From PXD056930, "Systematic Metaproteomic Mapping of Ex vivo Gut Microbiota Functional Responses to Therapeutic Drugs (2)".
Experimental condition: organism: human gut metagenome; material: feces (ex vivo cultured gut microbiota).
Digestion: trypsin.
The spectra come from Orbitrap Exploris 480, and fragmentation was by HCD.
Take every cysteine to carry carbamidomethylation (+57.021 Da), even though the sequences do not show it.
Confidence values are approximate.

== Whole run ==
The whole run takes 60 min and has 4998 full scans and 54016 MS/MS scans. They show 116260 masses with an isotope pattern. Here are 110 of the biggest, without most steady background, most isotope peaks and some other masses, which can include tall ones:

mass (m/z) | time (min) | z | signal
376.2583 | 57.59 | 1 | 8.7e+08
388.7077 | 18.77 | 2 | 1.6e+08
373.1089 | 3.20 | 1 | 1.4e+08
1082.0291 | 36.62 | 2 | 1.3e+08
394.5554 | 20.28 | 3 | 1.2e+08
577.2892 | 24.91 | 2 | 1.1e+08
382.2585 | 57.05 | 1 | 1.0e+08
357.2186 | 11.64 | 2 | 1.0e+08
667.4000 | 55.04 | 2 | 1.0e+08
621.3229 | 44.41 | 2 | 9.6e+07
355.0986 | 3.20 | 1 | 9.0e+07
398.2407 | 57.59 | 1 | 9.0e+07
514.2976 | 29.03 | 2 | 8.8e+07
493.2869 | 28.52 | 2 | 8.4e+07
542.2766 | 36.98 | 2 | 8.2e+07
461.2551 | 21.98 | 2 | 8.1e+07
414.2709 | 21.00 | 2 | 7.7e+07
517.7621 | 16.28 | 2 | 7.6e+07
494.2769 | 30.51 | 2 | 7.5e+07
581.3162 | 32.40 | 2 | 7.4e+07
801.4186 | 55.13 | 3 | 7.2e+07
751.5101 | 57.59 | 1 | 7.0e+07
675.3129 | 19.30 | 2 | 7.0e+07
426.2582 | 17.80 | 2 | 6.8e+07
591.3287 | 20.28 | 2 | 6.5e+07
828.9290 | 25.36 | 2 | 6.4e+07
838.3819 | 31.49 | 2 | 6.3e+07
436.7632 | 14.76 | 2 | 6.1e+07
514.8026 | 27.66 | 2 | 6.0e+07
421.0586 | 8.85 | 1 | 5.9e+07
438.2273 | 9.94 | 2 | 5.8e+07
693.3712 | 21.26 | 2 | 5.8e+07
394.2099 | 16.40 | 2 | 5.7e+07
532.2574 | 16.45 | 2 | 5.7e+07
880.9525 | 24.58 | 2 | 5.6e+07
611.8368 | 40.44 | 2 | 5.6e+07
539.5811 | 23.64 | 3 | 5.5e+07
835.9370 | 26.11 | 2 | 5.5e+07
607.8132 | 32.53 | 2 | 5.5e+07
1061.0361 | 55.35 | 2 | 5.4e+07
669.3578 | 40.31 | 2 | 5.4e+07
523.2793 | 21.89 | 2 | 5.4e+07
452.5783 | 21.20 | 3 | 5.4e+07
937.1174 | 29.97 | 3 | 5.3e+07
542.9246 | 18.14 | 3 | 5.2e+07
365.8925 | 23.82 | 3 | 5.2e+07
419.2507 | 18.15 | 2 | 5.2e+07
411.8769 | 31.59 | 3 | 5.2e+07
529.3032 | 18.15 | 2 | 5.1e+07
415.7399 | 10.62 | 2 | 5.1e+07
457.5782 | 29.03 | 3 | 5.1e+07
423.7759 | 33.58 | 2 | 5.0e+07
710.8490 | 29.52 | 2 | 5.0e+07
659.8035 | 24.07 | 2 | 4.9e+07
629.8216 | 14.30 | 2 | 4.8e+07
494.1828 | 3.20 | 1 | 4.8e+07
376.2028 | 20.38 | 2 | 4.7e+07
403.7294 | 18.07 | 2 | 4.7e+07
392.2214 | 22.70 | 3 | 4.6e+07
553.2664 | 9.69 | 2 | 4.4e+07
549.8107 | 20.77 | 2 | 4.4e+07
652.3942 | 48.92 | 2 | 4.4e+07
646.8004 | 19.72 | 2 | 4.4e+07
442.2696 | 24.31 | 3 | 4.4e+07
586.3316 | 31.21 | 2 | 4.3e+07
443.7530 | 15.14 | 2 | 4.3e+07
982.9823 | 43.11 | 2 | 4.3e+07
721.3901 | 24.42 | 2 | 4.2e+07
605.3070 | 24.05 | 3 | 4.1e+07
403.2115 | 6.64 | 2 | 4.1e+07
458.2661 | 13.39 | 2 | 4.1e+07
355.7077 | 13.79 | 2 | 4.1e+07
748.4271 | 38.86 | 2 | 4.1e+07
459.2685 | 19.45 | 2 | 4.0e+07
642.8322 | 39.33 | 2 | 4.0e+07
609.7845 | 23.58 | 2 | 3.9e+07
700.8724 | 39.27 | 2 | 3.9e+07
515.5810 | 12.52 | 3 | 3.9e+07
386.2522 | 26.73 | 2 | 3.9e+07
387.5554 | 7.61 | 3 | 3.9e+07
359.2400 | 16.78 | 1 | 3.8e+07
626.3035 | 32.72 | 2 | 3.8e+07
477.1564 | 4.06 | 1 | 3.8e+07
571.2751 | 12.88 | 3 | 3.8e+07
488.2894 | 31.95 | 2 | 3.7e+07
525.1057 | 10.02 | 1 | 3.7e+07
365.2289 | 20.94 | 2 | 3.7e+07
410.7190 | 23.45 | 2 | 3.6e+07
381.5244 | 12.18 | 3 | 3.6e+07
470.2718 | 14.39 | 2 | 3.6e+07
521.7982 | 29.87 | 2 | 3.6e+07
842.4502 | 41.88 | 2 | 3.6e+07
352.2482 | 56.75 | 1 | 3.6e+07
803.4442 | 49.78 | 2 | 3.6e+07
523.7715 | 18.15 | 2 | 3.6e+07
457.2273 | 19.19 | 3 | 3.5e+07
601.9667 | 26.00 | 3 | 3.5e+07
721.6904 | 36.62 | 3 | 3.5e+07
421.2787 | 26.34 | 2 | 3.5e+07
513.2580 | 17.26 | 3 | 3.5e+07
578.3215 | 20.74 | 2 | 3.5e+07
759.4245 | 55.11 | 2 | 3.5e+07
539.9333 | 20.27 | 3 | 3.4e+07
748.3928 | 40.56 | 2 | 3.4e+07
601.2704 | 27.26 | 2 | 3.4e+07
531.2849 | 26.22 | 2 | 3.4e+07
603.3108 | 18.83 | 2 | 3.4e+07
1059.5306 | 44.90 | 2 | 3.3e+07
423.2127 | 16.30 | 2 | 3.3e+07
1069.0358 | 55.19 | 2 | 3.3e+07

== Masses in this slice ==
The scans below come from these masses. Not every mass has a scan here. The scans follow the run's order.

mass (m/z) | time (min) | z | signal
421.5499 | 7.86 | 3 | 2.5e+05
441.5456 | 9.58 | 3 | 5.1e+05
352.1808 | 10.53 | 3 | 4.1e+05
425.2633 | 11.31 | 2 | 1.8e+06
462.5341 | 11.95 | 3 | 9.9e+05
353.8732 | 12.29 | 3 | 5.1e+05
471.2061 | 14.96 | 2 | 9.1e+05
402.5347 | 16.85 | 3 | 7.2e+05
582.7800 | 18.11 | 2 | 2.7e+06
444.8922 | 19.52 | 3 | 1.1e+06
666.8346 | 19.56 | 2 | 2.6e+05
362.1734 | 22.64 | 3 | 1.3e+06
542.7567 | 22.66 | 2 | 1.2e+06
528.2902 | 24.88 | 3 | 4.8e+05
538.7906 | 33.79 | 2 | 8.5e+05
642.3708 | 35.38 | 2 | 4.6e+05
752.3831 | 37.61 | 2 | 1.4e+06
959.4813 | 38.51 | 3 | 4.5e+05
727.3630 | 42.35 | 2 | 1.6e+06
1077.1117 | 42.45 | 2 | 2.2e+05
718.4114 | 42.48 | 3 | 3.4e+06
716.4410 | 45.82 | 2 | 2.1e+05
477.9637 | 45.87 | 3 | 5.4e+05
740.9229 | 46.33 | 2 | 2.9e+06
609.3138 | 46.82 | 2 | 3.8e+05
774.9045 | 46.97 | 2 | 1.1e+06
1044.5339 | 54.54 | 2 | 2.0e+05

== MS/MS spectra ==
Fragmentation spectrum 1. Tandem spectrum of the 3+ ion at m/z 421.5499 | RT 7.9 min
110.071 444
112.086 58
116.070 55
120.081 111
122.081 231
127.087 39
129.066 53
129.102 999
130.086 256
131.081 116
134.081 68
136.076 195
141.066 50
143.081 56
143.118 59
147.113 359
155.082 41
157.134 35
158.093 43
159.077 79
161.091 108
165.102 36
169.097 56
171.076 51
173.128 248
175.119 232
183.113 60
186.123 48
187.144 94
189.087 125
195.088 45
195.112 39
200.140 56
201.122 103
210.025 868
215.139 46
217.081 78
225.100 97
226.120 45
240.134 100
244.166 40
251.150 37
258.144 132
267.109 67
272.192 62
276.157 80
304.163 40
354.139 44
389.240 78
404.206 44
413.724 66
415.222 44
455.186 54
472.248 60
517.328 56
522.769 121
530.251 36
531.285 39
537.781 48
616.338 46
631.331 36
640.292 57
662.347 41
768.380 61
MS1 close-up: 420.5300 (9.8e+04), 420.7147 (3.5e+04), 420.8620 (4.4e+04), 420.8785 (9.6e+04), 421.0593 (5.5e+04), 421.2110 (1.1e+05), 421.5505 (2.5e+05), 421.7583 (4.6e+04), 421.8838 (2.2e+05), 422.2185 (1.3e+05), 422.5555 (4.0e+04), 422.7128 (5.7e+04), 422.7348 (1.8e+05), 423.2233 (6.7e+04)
Labelled peaks:
y1	147.113
y2	276.157
y3	389.240
y8++	537.781
b2	189.087
b4	455.186
y1-H2O	129.102
y1-NH3	130.086
y2-H2O	258.144
b2-H2O	171.076
a2	161.091
internal-SHE	354.139
immonium H	110.071
immonium Y	136.076
Matches: {"TSHEYQKIEK": 0.99}

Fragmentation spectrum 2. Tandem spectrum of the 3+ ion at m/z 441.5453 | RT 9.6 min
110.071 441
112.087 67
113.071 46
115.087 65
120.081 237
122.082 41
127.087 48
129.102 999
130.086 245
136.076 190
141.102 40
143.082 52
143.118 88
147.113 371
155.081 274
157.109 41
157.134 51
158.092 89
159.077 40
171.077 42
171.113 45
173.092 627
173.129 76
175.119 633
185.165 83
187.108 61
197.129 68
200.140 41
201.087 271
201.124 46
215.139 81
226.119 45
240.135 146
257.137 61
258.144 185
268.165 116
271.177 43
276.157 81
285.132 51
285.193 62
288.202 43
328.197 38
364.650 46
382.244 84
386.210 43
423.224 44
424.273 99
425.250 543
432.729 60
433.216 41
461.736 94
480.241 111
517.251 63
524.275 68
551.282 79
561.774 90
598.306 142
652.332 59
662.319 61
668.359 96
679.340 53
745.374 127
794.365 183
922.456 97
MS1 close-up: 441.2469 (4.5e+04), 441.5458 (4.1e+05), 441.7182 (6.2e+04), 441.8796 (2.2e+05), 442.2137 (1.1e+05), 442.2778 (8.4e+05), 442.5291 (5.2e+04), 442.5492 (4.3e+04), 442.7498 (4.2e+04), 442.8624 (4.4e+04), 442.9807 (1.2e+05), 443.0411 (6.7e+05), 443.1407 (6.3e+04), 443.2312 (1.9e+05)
Labelled peaks:
y1	147.113
y2	276.157
y3	423.224
y4	480.241
y5	551.282
y6	679.340
y7	794.365
y8	922.456
y8++	461.736
y10++	561.774
b2	201.087
y1-H2O	129.102
y1-NH3	130.086
y2-H2O	258.144
y6-NH3	662.319
y9-H2O++	517.251
a2	173.092
immonium F	120.081
Matches: {"AEAEKDQAGFEK": 0.99}

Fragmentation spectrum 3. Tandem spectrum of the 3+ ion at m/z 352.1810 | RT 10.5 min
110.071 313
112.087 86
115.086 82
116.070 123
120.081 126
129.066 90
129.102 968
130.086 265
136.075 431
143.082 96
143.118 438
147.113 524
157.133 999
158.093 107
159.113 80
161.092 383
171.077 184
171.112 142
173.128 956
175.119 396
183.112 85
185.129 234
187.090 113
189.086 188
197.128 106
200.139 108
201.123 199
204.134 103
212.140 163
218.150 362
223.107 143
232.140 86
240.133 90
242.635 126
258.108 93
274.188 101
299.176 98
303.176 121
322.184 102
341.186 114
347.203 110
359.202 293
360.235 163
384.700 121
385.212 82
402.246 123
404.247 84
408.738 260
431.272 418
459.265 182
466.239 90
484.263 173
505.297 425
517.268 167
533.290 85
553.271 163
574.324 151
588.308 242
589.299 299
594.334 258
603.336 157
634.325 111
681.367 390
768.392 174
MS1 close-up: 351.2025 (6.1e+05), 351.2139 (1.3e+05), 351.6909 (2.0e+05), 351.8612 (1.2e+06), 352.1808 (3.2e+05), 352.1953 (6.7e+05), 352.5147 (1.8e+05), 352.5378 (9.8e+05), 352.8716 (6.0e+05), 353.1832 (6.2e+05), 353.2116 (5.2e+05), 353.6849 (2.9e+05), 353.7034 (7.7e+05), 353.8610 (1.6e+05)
Labelled peaks:
y1	175.119
y6	681.367
y6++	341.186
y7	768.392
y7++	384.700
a2	158.093
immonium R-NH3	112.087
immonium Y	136.075
Matches: {"QGTSAGSKYR": 0.90}

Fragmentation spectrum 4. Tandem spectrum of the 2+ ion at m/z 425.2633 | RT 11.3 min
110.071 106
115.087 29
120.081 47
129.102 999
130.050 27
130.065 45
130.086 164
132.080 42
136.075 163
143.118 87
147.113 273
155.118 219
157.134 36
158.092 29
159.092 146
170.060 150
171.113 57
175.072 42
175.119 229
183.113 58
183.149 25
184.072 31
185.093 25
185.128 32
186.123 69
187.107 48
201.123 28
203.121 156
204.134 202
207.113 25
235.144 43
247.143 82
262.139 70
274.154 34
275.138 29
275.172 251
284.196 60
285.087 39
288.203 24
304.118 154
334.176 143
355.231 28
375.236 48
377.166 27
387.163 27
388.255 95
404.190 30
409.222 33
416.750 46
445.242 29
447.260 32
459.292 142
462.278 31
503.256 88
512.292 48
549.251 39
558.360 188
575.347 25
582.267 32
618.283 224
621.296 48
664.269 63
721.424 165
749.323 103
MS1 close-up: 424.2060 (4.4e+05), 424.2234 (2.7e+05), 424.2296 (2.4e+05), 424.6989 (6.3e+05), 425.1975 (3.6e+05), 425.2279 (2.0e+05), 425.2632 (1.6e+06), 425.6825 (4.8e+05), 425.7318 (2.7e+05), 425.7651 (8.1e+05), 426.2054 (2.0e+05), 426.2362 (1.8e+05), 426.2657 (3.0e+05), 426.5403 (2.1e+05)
Labelled peaks:
y1	147.113
y2	204.134
y3	275.172
y4	388.255
y5	459.292
y6	558.360
y7	721.424
y1-H2O	129.102
y1-NH3	130.086
y2-H2O	186.123
y2-NH3	187.107
b2-H2O	274.154
b2-NH3	275.138
b4-NH3	445.242
prec-NH3++	416.750
internal-VAI	284.196
internal-YVA	334.176
internal-VAIA	355.231
internal-YVAI	447.260
immonium Y	136.075
Matches: {"KYVAIAGK": 0.99}

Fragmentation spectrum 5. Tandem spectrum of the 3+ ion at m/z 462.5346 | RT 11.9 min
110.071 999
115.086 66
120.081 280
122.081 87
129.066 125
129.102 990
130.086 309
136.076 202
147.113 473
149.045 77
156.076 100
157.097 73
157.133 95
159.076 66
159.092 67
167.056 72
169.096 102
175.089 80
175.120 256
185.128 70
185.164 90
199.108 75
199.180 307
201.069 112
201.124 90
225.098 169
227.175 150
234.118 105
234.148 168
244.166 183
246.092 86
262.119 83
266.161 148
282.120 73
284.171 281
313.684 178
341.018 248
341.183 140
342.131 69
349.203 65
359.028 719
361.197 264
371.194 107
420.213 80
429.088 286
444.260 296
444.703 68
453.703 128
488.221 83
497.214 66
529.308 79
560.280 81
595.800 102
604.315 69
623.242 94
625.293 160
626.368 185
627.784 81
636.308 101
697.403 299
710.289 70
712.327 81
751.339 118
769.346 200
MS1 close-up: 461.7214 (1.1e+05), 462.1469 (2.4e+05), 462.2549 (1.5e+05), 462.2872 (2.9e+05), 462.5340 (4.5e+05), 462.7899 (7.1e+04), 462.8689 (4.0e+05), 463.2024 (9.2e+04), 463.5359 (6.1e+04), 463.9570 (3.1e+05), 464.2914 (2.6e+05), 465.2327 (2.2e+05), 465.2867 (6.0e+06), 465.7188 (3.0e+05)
Labelled peaks:
y1	147.113
y2	284.171
y5	625.293
y6	712.327
y7	769.346
y8++	453.703
y9++	497.214
y11++	627.784
b2	246.092
y1-H2O	129.102
y1-NH3	130.086
y2-H2O	266.161
y7-H2O	751.339
y8-H2O++	444.703
y9-H2O++	488.221
internal-SHG	282.120
internal-PED	342.131
immonium H	110.071
immonium F	120.081
Matches: {"MNFSHGSPEDHK": 0.99}

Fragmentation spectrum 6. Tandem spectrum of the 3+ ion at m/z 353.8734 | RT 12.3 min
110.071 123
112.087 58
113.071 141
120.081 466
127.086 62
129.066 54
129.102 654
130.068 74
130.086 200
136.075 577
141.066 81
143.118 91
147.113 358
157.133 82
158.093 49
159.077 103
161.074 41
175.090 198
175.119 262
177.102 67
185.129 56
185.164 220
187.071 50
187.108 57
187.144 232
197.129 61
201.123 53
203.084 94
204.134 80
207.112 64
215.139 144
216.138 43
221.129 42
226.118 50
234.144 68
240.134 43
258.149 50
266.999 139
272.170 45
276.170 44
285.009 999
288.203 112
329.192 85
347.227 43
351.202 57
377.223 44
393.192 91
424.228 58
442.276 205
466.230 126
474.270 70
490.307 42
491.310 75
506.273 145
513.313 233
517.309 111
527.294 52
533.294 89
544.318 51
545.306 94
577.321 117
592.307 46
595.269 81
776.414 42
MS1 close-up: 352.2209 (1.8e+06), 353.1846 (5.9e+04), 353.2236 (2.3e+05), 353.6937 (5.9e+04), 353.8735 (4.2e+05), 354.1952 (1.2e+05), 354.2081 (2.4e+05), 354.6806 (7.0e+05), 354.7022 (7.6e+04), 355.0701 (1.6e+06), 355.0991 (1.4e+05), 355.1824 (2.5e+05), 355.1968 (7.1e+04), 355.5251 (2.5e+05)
Labelled peaks:
y1	147.113
y2	234.144
y3	347.227
y5	533.294
y7	776.414
y8++	424.228
y1-H2O	129.102
y1-NH3	130.086
a2	185.164
Matches: {"VIADKADLSK": 0.90}

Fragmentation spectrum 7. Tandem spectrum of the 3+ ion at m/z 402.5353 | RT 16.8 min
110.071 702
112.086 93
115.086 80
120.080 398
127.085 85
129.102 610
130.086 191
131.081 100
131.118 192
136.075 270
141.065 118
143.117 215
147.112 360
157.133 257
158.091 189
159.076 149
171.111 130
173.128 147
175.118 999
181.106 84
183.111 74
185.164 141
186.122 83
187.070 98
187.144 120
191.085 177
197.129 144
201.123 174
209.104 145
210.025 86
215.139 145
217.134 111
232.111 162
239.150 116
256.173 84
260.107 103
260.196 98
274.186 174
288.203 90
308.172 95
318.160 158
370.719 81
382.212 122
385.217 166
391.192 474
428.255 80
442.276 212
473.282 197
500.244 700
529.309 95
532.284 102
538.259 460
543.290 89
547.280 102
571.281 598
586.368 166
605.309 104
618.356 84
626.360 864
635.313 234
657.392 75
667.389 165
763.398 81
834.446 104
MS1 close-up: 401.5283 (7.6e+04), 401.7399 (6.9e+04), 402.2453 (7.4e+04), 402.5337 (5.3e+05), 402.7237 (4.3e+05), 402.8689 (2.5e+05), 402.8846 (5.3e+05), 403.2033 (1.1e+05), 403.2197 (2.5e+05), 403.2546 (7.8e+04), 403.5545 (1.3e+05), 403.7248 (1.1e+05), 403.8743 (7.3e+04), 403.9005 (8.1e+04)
Labelled peaks:
y1	175.118
y3	391.192
y4	538.259
y5	635.313
y5++	318.160
b2	256.173
b3	385.217
b4	500.244
b5	571.281
y1-NH3	158.091
b2-NH3	239.150
b2-NH3++	120.080
a5	543.290
immonium R-NH3	112.086
Matches: {"VREDAPFSER": 0.99}

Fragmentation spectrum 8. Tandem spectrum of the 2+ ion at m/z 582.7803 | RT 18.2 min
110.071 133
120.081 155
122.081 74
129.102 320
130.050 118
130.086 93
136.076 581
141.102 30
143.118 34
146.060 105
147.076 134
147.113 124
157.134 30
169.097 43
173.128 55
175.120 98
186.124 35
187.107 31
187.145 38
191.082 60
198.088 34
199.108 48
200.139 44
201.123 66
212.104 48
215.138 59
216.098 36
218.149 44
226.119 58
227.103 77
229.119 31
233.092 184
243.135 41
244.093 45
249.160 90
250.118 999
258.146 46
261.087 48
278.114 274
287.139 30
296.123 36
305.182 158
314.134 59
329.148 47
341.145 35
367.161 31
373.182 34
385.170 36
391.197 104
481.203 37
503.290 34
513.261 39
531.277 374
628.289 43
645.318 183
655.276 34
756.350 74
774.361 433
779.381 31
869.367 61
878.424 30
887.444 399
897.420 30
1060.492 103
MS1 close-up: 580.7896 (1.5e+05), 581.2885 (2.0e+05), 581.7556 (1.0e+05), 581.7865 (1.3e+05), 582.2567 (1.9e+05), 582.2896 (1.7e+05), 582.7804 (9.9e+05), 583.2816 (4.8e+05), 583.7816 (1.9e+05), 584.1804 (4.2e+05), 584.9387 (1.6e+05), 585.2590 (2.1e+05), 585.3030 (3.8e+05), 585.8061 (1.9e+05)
Labelled peaks:
y1	147.113
y2	218.149
y3	305.182
y5	531.277
y6	645.318
y7	774.361
y8	887.444
b2	278.114
b3	391.197
y1-H2O	129.102
y1-NH3	130.086
y2-H2O	200.139
y2-NH3	201.123
y5-H2O	513.261
y6-NH3	628.289
y7-H2O	756.350
b2-NH3	261.087
a2	250.118
internal-PE-CO	199.108
internal-NP	212.104
internal-IE-CO	215.138
internal-EN-CO	216.098
internal-PE	227.103
internal-IE	243.135
internal-EN	244.093
internal-PES-H2O	296.123
internal-PES	314.134
internal-ENP	341.145
internal-PESA	385.170
immonium Y	136.076
Matches: {"NYIENPESAK": 0.99}

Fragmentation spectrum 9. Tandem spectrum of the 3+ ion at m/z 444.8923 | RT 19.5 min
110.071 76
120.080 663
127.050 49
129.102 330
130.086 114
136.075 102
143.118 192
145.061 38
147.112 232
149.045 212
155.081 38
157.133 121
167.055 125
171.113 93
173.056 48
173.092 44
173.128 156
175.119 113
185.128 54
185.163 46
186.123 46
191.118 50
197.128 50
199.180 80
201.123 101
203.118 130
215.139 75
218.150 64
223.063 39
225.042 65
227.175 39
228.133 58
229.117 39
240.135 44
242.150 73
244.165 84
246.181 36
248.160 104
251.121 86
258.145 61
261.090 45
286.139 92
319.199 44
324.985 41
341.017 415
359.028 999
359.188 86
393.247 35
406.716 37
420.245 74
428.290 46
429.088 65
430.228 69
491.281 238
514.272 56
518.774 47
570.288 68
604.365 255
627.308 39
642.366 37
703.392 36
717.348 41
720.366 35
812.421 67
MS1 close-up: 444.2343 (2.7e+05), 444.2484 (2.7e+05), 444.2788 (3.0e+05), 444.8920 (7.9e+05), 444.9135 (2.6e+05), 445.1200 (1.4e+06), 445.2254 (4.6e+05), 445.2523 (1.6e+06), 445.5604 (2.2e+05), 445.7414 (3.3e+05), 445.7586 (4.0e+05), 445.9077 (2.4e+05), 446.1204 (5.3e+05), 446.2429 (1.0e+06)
Labelled peaks:
y1	147.112
y5	627.308
y7	812.421
y7++	406.716
y1-H2O	129.102
y1-NH3	130.086
y2-H2O	258.145
y9-H2O++	518.774
a2	251.121
immonium H	110.071
immonium F	120.080
Matches: {"FMEIGKDVHEK": 0.90}

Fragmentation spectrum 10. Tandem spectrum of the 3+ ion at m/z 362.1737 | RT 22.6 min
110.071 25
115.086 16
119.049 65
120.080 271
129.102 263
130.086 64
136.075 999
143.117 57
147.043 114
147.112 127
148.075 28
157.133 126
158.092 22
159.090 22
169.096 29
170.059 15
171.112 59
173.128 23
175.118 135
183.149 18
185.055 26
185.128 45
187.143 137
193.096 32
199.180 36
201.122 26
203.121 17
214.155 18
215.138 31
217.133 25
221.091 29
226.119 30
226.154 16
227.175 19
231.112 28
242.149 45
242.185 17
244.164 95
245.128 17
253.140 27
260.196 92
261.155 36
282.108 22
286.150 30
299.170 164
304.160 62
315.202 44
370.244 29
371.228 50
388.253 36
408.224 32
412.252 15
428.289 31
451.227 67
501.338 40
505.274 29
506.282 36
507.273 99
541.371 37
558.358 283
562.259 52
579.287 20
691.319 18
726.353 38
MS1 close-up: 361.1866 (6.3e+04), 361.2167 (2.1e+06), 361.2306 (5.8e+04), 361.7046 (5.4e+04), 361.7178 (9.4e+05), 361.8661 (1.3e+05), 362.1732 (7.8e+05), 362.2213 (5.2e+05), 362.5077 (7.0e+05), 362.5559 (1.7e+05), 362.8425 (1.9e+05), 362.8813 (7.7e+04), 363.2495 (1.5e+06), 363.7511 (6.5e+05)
Labelled peaks:
y1	175.118
y2	304.160
y3	451.227
y3++	226.119
y4	579.287
y5	726.353
y1-NH3	158.092
y2-H2O	286.150
y4-NH3	562.259
immonium F	120.080
Matches: {"DDKFQFER": 0.90}

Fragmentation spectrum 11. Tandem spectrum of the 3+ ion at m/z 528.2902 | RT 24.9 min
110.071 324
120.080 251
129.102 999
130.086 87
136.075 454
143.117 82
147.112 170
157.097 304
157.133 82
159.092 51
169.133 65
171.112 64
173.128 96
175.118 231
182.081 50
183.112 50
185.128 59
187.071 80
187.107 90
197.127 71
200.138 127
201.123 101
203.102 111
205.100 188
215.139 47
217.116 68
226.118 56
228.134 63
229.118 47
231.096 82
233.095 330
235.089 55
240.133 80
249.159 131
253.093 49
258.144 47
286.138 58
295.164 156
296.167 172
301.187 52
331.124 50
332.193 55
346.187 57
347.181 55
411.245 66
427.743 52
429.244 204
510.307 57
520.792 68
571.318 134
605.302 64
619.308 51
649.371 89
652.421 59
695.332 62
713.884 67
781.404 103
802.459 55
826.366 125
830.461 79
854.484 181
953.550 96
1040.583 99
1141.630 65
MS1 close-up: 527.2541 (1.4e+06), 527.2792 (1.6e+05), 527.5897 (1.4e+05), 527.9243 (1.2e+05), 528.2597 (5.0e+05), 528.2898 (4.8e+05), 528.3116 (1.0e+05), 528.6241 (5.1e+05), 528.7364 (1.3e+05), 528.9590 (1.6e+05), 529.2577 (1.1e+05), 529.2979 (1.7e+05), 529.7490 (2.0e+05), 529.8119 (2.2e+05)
Labelled peaks:
y1	175.118
y3	411.245
y5	652.421
y7	854.484
y7++	427.743
y8	953.550
y9	1040.583
y9++	520.792
y10	1141.630
y10++	571.318
y12++	649.371
y13++	713.884
b2	157.097
b3	286.138
a2	129.102
a3	258.144
immonium H	110.071
Matches: {"GVEGVTSVSDKLHVR": 0.99}

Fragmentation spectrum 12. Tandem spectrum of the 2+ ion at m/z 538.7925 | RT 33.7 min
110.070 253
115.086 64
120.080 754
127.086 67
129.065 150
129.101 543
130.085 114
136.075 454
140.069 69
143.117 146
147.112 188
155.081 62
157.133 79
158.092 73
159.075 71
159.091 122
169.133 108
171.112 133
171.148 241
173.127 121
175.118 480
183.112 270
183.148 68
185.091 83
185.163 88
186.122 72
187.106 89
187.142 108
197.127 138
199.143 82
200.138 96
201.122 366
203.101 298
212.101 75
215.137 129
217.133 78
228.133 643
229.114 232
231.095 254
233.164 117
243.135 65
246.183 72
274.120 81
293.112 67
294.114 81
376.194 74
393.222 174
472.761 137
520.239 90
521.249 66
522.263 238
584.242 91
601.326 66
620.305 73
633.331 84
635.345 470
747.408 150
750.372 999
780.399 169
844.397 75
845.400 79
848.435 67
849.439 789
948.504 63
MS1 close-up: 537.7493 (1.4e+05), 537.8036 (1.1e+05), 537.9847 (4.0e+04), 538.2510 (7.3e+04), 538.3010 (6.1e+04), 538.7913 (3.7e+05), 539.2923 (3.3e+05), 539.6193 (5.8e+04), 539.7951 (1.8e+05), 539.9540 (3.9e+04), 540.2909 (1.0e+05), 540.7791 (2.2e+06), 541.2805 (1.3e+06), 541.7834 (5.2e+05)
Labelled peaks:
y1	175.118
y3	393.222
y4	522.263
y5	635.345
y6	750.372
y7	849.439
y8	948.504
b2	129.065
b3	228.133
y1-NH3	158.092
y3-NH3	376.194
a3	200.138
internal-AV-CO	143.117
internal-AV	171.112
internal-VV-CO	171.148
internal-VV	199.143
internal-DI-CO	201.122
internal-DI	229.114
immonium F	120.080
Matches: {"GAVVDIEFAR": 0.99}

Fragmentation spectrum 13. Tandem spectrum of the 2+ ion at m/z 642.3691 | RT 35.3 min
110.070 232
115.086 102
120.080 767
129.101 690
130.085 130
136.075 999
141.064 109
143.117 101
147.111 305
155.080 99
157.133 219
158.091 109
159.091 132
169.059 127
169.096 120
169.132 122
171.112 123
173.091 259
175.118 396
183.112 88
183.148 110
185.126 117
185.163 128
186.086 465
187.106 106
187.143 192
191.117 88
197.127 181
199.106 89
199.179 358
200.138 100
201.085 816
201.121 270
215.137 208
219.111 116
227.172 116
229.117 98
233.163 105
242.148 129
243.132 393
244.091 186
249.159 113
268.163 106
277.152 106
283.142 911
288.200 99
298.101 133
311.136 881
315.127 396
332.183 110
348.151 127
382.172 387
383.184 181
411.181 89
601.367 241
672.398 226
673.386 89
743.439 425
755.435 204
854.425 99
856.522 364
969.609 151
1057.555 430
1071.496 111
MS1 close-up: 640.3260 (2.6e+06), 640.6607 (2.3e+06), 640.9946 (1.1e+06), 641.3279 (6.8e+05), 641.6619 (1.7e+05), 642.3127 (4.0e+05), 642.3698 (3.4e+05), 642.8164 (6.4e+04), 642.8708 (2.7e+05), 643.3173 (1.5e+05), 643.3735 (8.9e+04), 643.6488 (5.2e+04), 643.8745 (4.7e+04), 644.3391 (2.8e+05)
Labelled peaks:
y1	147.111
y6	601.367
y7	672.398
y8	743.439
y9	856.522
y10	969.609
b2	186.086
b3	315.127
y1-H2O	129.101
y1-NH3	130.085
b2-NH3	169.059
b3-NH3	298.101
b4-NH3	411.181
a2	158.091
internal-AGL	242.148
Matches: {"ANELLAAGLQGVK": 0.99}

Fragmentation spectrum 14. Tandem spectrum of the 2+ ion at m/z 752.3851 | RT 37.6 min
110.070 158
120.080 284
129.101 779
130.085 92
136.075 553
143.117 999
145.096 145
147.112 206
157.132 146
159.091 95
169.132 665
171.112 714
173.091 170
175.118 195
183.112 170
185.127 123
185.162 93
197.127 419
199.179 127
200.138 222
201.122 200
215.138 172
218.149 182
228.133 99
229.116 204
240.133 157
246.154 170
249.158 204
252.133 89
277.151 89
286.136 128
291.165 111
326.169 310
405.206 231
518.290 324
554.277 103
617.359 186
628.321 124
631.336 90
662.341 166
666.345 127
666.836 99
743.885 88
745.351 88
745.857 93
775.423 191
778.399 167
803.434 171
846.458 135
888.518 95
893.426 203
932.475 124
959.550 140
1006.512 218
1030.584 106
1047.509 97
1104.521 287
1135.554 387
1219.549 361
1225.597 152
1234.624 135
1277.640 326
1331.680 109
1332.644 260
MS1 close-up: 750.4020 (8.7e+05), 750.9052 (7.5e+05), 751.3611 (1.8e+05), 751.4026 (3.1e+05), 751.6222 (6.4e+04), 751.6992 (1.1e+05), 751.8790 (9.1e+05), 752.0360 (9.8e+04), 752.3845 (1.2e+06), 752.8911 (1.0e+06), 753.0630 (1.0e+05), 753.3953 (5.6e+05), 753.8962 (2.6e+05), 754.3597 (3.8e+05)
Labelled peaks:
y2	218.149
y6	631.336
y7	778.399
y8	893.426
y9	1006.512
y10	1135.554
y11	1234.624
y12	1331.680
y12++	666.345
b2	173.091
y2-H2O	200.138
y2-NH3	201.122
b3-H2O	252.133
a2	145.096
immonium F	120.080
Matches: {"ATPVELDFGQVEKA": 0.99}
Another precursor seems to contribute: AVLDGDEWVLNGSK/2 at m/z 751.88, with y1 147.112, b2 171.112, y3 291.165, y4 405.206, y5 518.290, y6 617.359, y7 803.434, y8 932.475, y9 1047.509, y10 1104.521, y11 1219.549

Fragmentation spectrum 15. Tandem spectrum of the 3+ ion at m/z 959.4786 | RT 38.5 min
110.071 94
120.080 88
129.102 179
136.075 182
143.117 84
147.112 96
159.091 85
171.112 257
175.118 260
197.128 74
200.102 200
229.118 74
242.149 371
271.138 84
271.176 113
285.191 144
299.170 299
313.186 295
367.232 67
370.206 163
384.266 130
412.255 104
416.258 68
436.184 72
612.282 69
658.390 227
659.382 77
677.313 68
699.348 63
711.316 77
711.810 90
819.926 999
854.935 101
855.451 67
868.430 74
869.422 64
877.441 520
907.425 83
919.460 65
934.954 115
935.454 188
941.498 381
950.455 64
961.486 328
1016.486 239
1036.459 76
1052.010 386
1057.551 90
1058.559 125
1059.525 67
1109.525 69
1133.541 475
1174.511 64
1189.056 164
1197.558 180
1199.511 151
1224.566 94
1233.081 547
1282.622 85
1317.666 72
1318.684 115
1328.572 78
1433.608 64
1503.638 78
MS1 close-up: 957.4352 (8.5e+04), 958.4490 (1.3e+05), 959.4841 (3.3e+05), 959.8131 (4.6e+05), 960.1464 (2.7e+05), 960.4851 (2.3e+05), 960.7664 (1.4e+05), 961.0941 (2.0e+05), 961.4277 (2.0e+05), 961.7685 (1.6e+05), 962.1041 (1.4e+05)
Labelled peaks:
y1	175.118
y4	416.258
y6	658.390
y9	941.498
y13++	699.348
y16++	819.926
y17++	877.441
y18++	934.954
y19++	1016.486
y20++	1052.010
y21++	1133.541
y22++	1197.558
y23++	1233.081
y24++	1282.622
b2	171.112
b3	242.149
b4	313.186
b5	412.255
y17-H2O++	868.430
y22-NH3++	1189.056
y23-NH3++	1224.566
a2	143.117
a4	285.191
internal-AQ	200.102
internal-DL	229.118
internal-VAQ	299.170
internal-AVAQ	370.206
immonium Y	136.075
y18++ M+1	935.454
Matches: {"IGAAVAQYAYDN(deam)GLAGNERPADLEAAVR": 0.98}

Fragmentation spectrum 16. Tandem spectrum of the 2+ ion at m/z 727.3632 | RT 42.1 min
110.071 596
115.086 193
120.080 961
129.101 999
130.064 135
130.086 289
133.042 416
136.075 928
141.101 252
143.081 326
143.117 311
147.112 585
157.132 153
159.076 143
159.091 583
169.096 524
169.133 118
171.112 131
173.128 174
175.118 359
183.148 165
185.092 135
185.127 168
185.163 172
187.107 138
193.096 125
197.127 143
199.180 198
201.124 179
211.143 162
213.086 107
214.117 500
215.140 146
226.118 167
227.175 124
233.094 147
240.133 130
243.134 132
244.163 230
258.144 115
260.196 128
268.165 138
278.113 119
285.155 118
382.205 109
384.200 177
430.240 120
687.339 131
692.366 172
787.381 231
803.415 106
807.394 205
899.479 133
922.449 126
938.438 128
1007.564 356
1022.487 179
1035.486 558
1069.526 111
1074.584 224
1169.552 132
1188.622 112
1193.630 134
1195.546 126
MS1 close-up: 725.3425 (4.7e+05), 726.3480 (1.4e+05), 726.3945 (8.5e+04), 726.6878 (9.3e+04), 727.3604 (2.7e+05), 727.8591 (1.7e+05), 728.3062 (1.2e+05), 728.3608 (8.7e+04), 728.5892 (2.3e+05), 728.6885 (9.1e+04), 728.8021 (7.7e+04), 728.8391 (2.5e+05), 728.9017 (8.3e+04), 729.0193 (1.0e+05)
Labelled peaks:
y1	147.112
y2	244.163
y3	430.240
y6	687.339
y9	1022.487
y10	1169.552
b2	143.081
b3	214.117
b4	285.155
y1-H2O	129.101
y1-NH3	130.086
a2	115.086
immonium F	120.080
immonium W	159.091
Matches: {"AAAAFSTFGAEWPK": 0.90}

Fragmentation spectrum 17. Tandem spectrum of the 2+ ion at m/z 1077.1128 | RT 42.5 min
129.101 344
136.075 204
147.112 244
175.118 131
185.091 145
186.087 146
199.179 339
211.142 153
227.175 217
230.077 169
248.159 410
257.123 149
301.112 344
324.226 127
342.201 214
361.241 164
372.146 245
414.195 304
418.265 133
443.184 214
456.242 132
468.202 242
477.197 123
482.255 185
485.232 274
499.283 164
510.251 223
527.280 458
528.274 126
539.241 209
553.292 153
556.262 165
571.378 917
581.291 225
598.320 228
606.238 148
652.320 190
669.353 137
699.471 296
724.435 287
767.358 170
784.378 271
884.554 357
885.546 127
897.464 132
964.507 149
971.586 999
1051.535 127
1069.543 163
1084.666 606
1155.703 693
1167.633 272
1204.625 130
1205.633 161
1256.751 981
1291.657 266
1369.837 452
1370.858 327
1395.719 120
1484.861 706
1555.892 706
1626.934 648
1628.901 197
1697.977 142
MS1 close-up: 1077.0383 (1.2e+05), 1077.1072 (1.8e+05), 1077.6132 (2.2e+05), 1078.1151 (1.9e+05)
Labelled peaks:
y1	147.112
y2	248.159
y3	361.241
y5	571.378
y6	699.471
y8	884.554
y9	971.586
y10	1084.666
y11	1155.703
y12	1256.751
y13	1369.837
y14	1484.861
y15	1555.892
y16	1626.934
y17	1697.977
b2	227.175
b3	342.201
b4	456.242
b5	527.280
b6	598.320
b7	669.353
b8	784.378
b9	897.464
b11	1069.543
y1-H2O	129.101
b5-NH3	510.251
b6-NH3	581.291
b7-NH3	652.320
b8-NH3	767.358
b11-H2O	1051.535
a2	199.179
a5	499.283
internal-NA	186.087
internal-PL	211.142
internal-DN	230.077
internal-NAA	257.123
internal-DNA	301.112
internal-PLI	324.226
internal-LDNA	414.195
Matches: {"LLDNAAADLTAISGQKPLITK": 0.99}

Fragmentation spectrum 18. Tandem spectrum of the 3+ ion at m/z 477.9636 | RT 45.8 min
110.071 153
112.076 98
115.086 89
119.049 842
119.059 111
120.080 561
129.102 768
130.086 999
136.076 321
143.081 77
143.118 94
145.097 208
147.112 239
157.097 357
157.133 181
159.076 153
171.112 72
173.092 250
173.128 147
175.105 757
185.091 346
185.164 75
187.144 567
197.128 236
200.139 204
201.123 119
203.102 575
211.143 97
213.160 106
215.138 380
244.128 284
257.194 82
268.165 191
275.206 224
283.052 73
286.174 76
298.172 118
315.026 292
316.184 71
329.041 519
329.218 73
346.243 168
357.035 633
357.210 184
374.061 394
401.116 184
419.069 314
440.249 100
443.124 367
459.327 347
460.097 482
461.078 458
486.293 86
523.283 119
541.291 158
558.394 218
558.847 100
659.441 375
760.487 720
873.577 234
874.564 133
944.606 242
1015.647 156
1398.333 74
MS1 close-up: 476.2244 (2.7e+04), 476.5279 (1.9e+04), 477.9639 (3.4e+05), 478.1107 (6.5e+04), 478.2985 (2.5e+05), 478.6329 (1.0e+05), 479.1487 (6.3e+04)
Labelled peaks:
y1	147.112
y2	275.206
y3	346.243
y4	459.327
y5	558.394
y6	659.441
y7	760.487
y8	873.577
y9	944.606
y10	1015.647
y11++	558.847
b2	203.102
b3	316.184
y1-H2O	129.102
y1-NH3	130.086
y2-H2O	257.194
y3-NH3	329.218
b2-H2O	185.091
b3-H2O	298.172
b6-H2O	541.291
a2	175.105
internal-TAA	244.128
internal-LTA-H2O	268.165
internal-LTA	286.174
internal-LTAA	357.210
Matches: {"TTLTAAITTVLAKK": 0.99}

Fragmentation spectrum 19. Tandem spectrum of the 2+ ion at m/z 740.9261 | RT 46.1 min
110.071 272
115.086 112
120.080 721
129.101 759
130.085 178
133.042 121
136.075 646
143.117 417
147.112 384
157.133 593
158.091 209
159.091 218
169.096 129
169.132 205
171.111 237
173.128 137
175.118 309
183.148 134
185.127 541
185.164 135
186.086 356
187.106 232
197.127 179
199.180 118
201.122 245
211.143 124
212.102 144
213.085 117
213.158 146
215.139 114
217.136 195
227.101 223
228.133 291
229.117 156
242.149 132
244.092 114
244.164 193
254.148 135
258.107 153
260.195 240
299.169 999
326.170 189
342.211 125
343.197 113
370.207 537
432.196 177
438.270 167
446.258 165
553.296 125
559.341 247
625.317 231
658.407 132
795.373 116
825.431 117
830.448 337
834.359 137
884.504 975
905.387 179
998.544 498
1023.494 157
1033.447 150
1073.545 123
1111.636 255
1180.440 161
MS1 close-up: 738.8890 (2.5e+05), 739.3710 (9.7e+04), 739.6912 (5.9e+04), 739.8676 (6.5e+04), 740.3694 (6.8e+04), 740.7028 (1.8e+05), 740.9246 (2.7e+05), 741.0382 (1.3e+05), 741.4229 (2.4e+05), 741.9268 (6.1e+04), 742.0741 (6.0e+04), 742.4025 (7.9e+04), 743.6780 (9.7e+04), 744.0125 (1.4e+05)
Labelled peaks:
y1	147.112
y2	260.195
y4	446.258
y5	559.341
y6	658.407
y8	884.504
y9	998.544
y10	1111.636
b2	185.127
b3	299.169
b4	370.207
y1-H2O	129.101
y1-NH3	130.085
a2	157.133
a4	342.211
internal-PEV	326.170
internal-PEVLAD	625.317
Matches: {"ALNALNPEVLADLK": 0.99}

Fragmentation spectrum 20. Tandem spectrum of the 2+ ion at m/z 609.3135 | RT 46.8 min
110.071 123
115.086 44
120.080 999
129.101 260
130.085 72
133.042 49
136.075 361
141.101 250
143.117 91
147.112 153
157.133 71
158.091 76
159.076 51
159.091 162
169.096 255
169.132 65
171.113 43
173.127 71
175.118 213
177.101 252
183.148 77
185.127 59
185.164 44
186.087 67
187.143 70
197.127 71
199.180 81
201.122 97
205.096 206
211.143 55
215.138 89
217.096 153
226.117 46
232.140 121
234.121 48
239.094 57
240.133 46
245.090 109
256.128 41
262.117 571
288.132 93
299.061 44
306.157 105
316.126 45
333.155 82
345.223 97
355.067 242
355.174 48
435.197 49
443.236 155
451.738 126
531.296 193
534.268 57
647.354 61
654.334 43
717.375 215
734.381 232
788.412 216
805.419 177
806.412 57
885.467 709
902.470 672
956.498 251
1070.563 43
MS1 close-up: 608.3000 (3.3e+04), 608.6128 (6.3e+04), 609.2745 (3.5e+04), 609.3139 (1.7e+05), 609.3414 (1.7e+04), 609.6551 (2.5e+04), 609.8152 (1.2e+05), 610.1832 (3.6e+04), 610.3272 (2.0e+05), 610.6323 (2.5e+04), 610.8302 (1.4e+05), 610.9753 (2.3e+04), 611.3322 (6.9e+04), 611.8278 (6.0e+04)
Labelled peaks:
y1	175.118
y2	232.140
y3	345.223
y4	531.296
y5	717.375
y6	788.412
y7	885.467
y7++	443.236
y8	956.498
y9	1070.563
b2	262.117
b3	333.155
y1-NH3	158.091
b2-NH3	245.090
b3-NH3	316.126
a2	234.121
internal-AP-CO	141.101
internal-IG-CO	143.117
internal-AP	169.096
internal-IG	171.113
internal-NA	186.087
internal-APA	240.133
internal-PAW	355.174
internal-PAWWI	654.334
immonium F	120.080
immonium W	159.091
Matches: {"FNAPAWWIGR": 0.99}

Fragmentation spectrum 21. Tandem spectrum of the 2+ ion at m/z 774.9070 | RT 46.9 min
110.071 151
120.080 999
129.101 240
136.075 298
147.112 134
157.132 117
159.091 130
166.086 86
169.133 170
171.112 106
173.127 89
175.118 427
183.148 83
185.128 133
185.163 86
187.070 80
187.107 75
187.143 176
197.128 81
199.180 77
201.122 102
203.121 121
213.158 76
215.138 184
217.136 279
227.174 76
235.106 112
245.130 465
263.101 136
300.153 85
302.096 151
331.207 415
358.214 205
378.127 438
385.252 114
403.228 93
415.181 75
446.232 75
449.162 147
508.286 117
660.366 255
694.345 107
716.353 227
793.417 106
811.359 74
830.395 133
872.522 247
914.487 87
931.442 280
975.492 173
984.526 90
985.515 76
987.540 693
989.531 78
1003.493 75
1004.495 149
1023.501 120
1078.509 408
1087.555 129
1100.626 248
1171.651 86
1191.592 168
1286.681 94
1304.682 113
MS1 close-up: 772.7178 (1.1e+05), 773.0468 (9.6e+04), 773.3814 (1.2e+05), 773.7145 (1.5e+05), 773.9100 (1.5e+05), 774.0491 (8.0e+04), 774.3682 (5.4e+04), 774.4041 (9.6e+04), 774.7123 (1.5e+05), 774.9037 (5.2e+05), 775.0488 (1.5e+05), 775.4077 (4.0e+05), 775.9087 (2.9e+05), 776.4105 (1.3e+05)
Labelled peaks:
y1	175.118
y3	331.207
y4	446.232
y6	660.366
y8	872.522
y9	987.540
y10	1100.626
y11	1171.651
y12	1286.681
b2	263.101
b3	378.127
b4	449.162
a2	235.106
internal-DAL	300.153
internal-DDA	302.096
internal-DDAL	415.181
immonium F	120.080
Matches: {"FDDALDVITIDGVR": 0.90}

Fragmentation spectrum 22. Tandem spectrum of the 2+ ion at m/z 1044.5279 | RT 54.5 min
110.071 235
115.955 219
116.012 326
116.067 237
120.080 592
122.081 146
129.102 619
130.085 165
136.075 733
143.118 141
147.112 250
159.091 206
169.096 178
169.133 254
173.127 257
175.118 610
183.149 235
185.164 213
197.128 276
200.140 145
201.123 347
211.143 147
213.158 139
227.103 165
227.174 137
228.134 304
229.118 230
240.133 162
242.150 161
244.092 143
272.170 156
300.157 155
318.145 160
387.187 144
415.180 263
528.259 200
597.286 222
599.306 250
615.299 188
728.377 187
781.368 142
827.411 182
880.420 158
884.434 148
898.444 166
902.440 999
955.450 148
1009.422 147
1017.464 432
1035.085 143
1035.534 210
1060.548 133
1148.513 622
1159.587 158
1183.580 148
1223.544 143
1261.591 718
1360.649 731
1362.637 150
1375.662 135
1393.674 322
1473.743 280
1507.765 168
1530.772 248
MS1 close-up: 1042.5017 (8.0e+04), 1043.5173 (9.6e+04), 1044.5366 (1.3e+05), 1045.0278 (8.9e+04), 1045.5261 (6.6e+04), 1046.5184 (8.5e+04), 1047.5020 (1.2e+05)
Labelled peaks:
y1	175.118
y8	902.440
y9	1017.464
y10	1148.513
y11	1261.591
y12	1360.649
y13	1473.743
y14	1530.772
b2	201.123
b6	615.299
b7	728.377
y7-H2O	827.411
y8-H2O	884.434
b6-H2O	597.286
b15-H2O	1507.765
a2	173.127
prec-H2O++	1035.534
internal-IV-CO	185.164
internal-IV	213.158
internal-LL	227.174
internal-LD	229.118
internal-LDEG	415.180
immonium W	159.091
Matches: {"SLLDEGIVLMDGPQGTTWR": 0.99}

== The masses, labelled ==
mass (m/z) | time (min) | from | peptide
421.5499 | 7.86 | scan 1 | TSHEYQKIEK
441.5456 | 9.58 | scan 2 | AEAEKDQAGFEK
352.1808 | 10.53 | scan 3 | QGTSAGSKYR
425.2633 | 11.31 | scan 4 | KYVAIAGK
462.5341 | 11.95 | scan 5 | MNFSHGSPEDHK
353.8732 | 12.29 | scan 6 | VIADKADLSK
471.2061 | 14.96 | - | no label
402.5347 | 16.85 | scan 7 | VREDAPFSER
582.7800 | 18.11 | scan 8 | NYIENPESAK
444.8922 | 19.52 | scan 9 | FMEIGKDVHEK
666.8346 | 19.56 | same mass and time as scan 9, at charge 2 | FMEIGKDVHEK
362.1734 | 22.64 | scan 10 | DDKFQFER
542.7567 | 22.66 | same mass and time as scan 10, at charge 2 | DDKFQFER
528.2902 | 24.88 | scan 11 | GVEGVTSVSDKLHVR
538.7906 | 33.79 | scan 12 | GAVVDIEFAR
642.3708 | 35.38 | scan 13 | ANELLAAGLQGVK
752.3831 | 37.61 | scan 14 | ATPVELDFGQVEKA
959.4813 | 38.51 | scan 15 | IGAAVAQYAYDN(deam)GLAGNERPADLEAAVR
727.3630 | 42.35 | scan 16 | AAAAFSTFGAEWPK
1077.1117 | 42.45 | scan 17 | LLDNAAADLTAISGQKPLITK
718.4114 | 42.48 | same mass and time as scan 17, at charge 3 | LLDNAAADLTAISGQKPLITK
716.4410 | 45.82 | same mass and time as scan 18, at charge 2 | TTLTAAITTVLAKK
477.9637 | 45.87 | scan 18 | TTLTAAITTVLAKK
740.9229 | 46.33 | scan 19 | ALNALNPEVLADLK
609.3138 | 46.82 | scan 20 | FNAPAWWIGR
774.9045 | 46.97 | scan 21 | FDDALDVITIDGVR
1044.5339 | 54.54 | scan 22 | SLLDEGIVLMDGPQGTTWR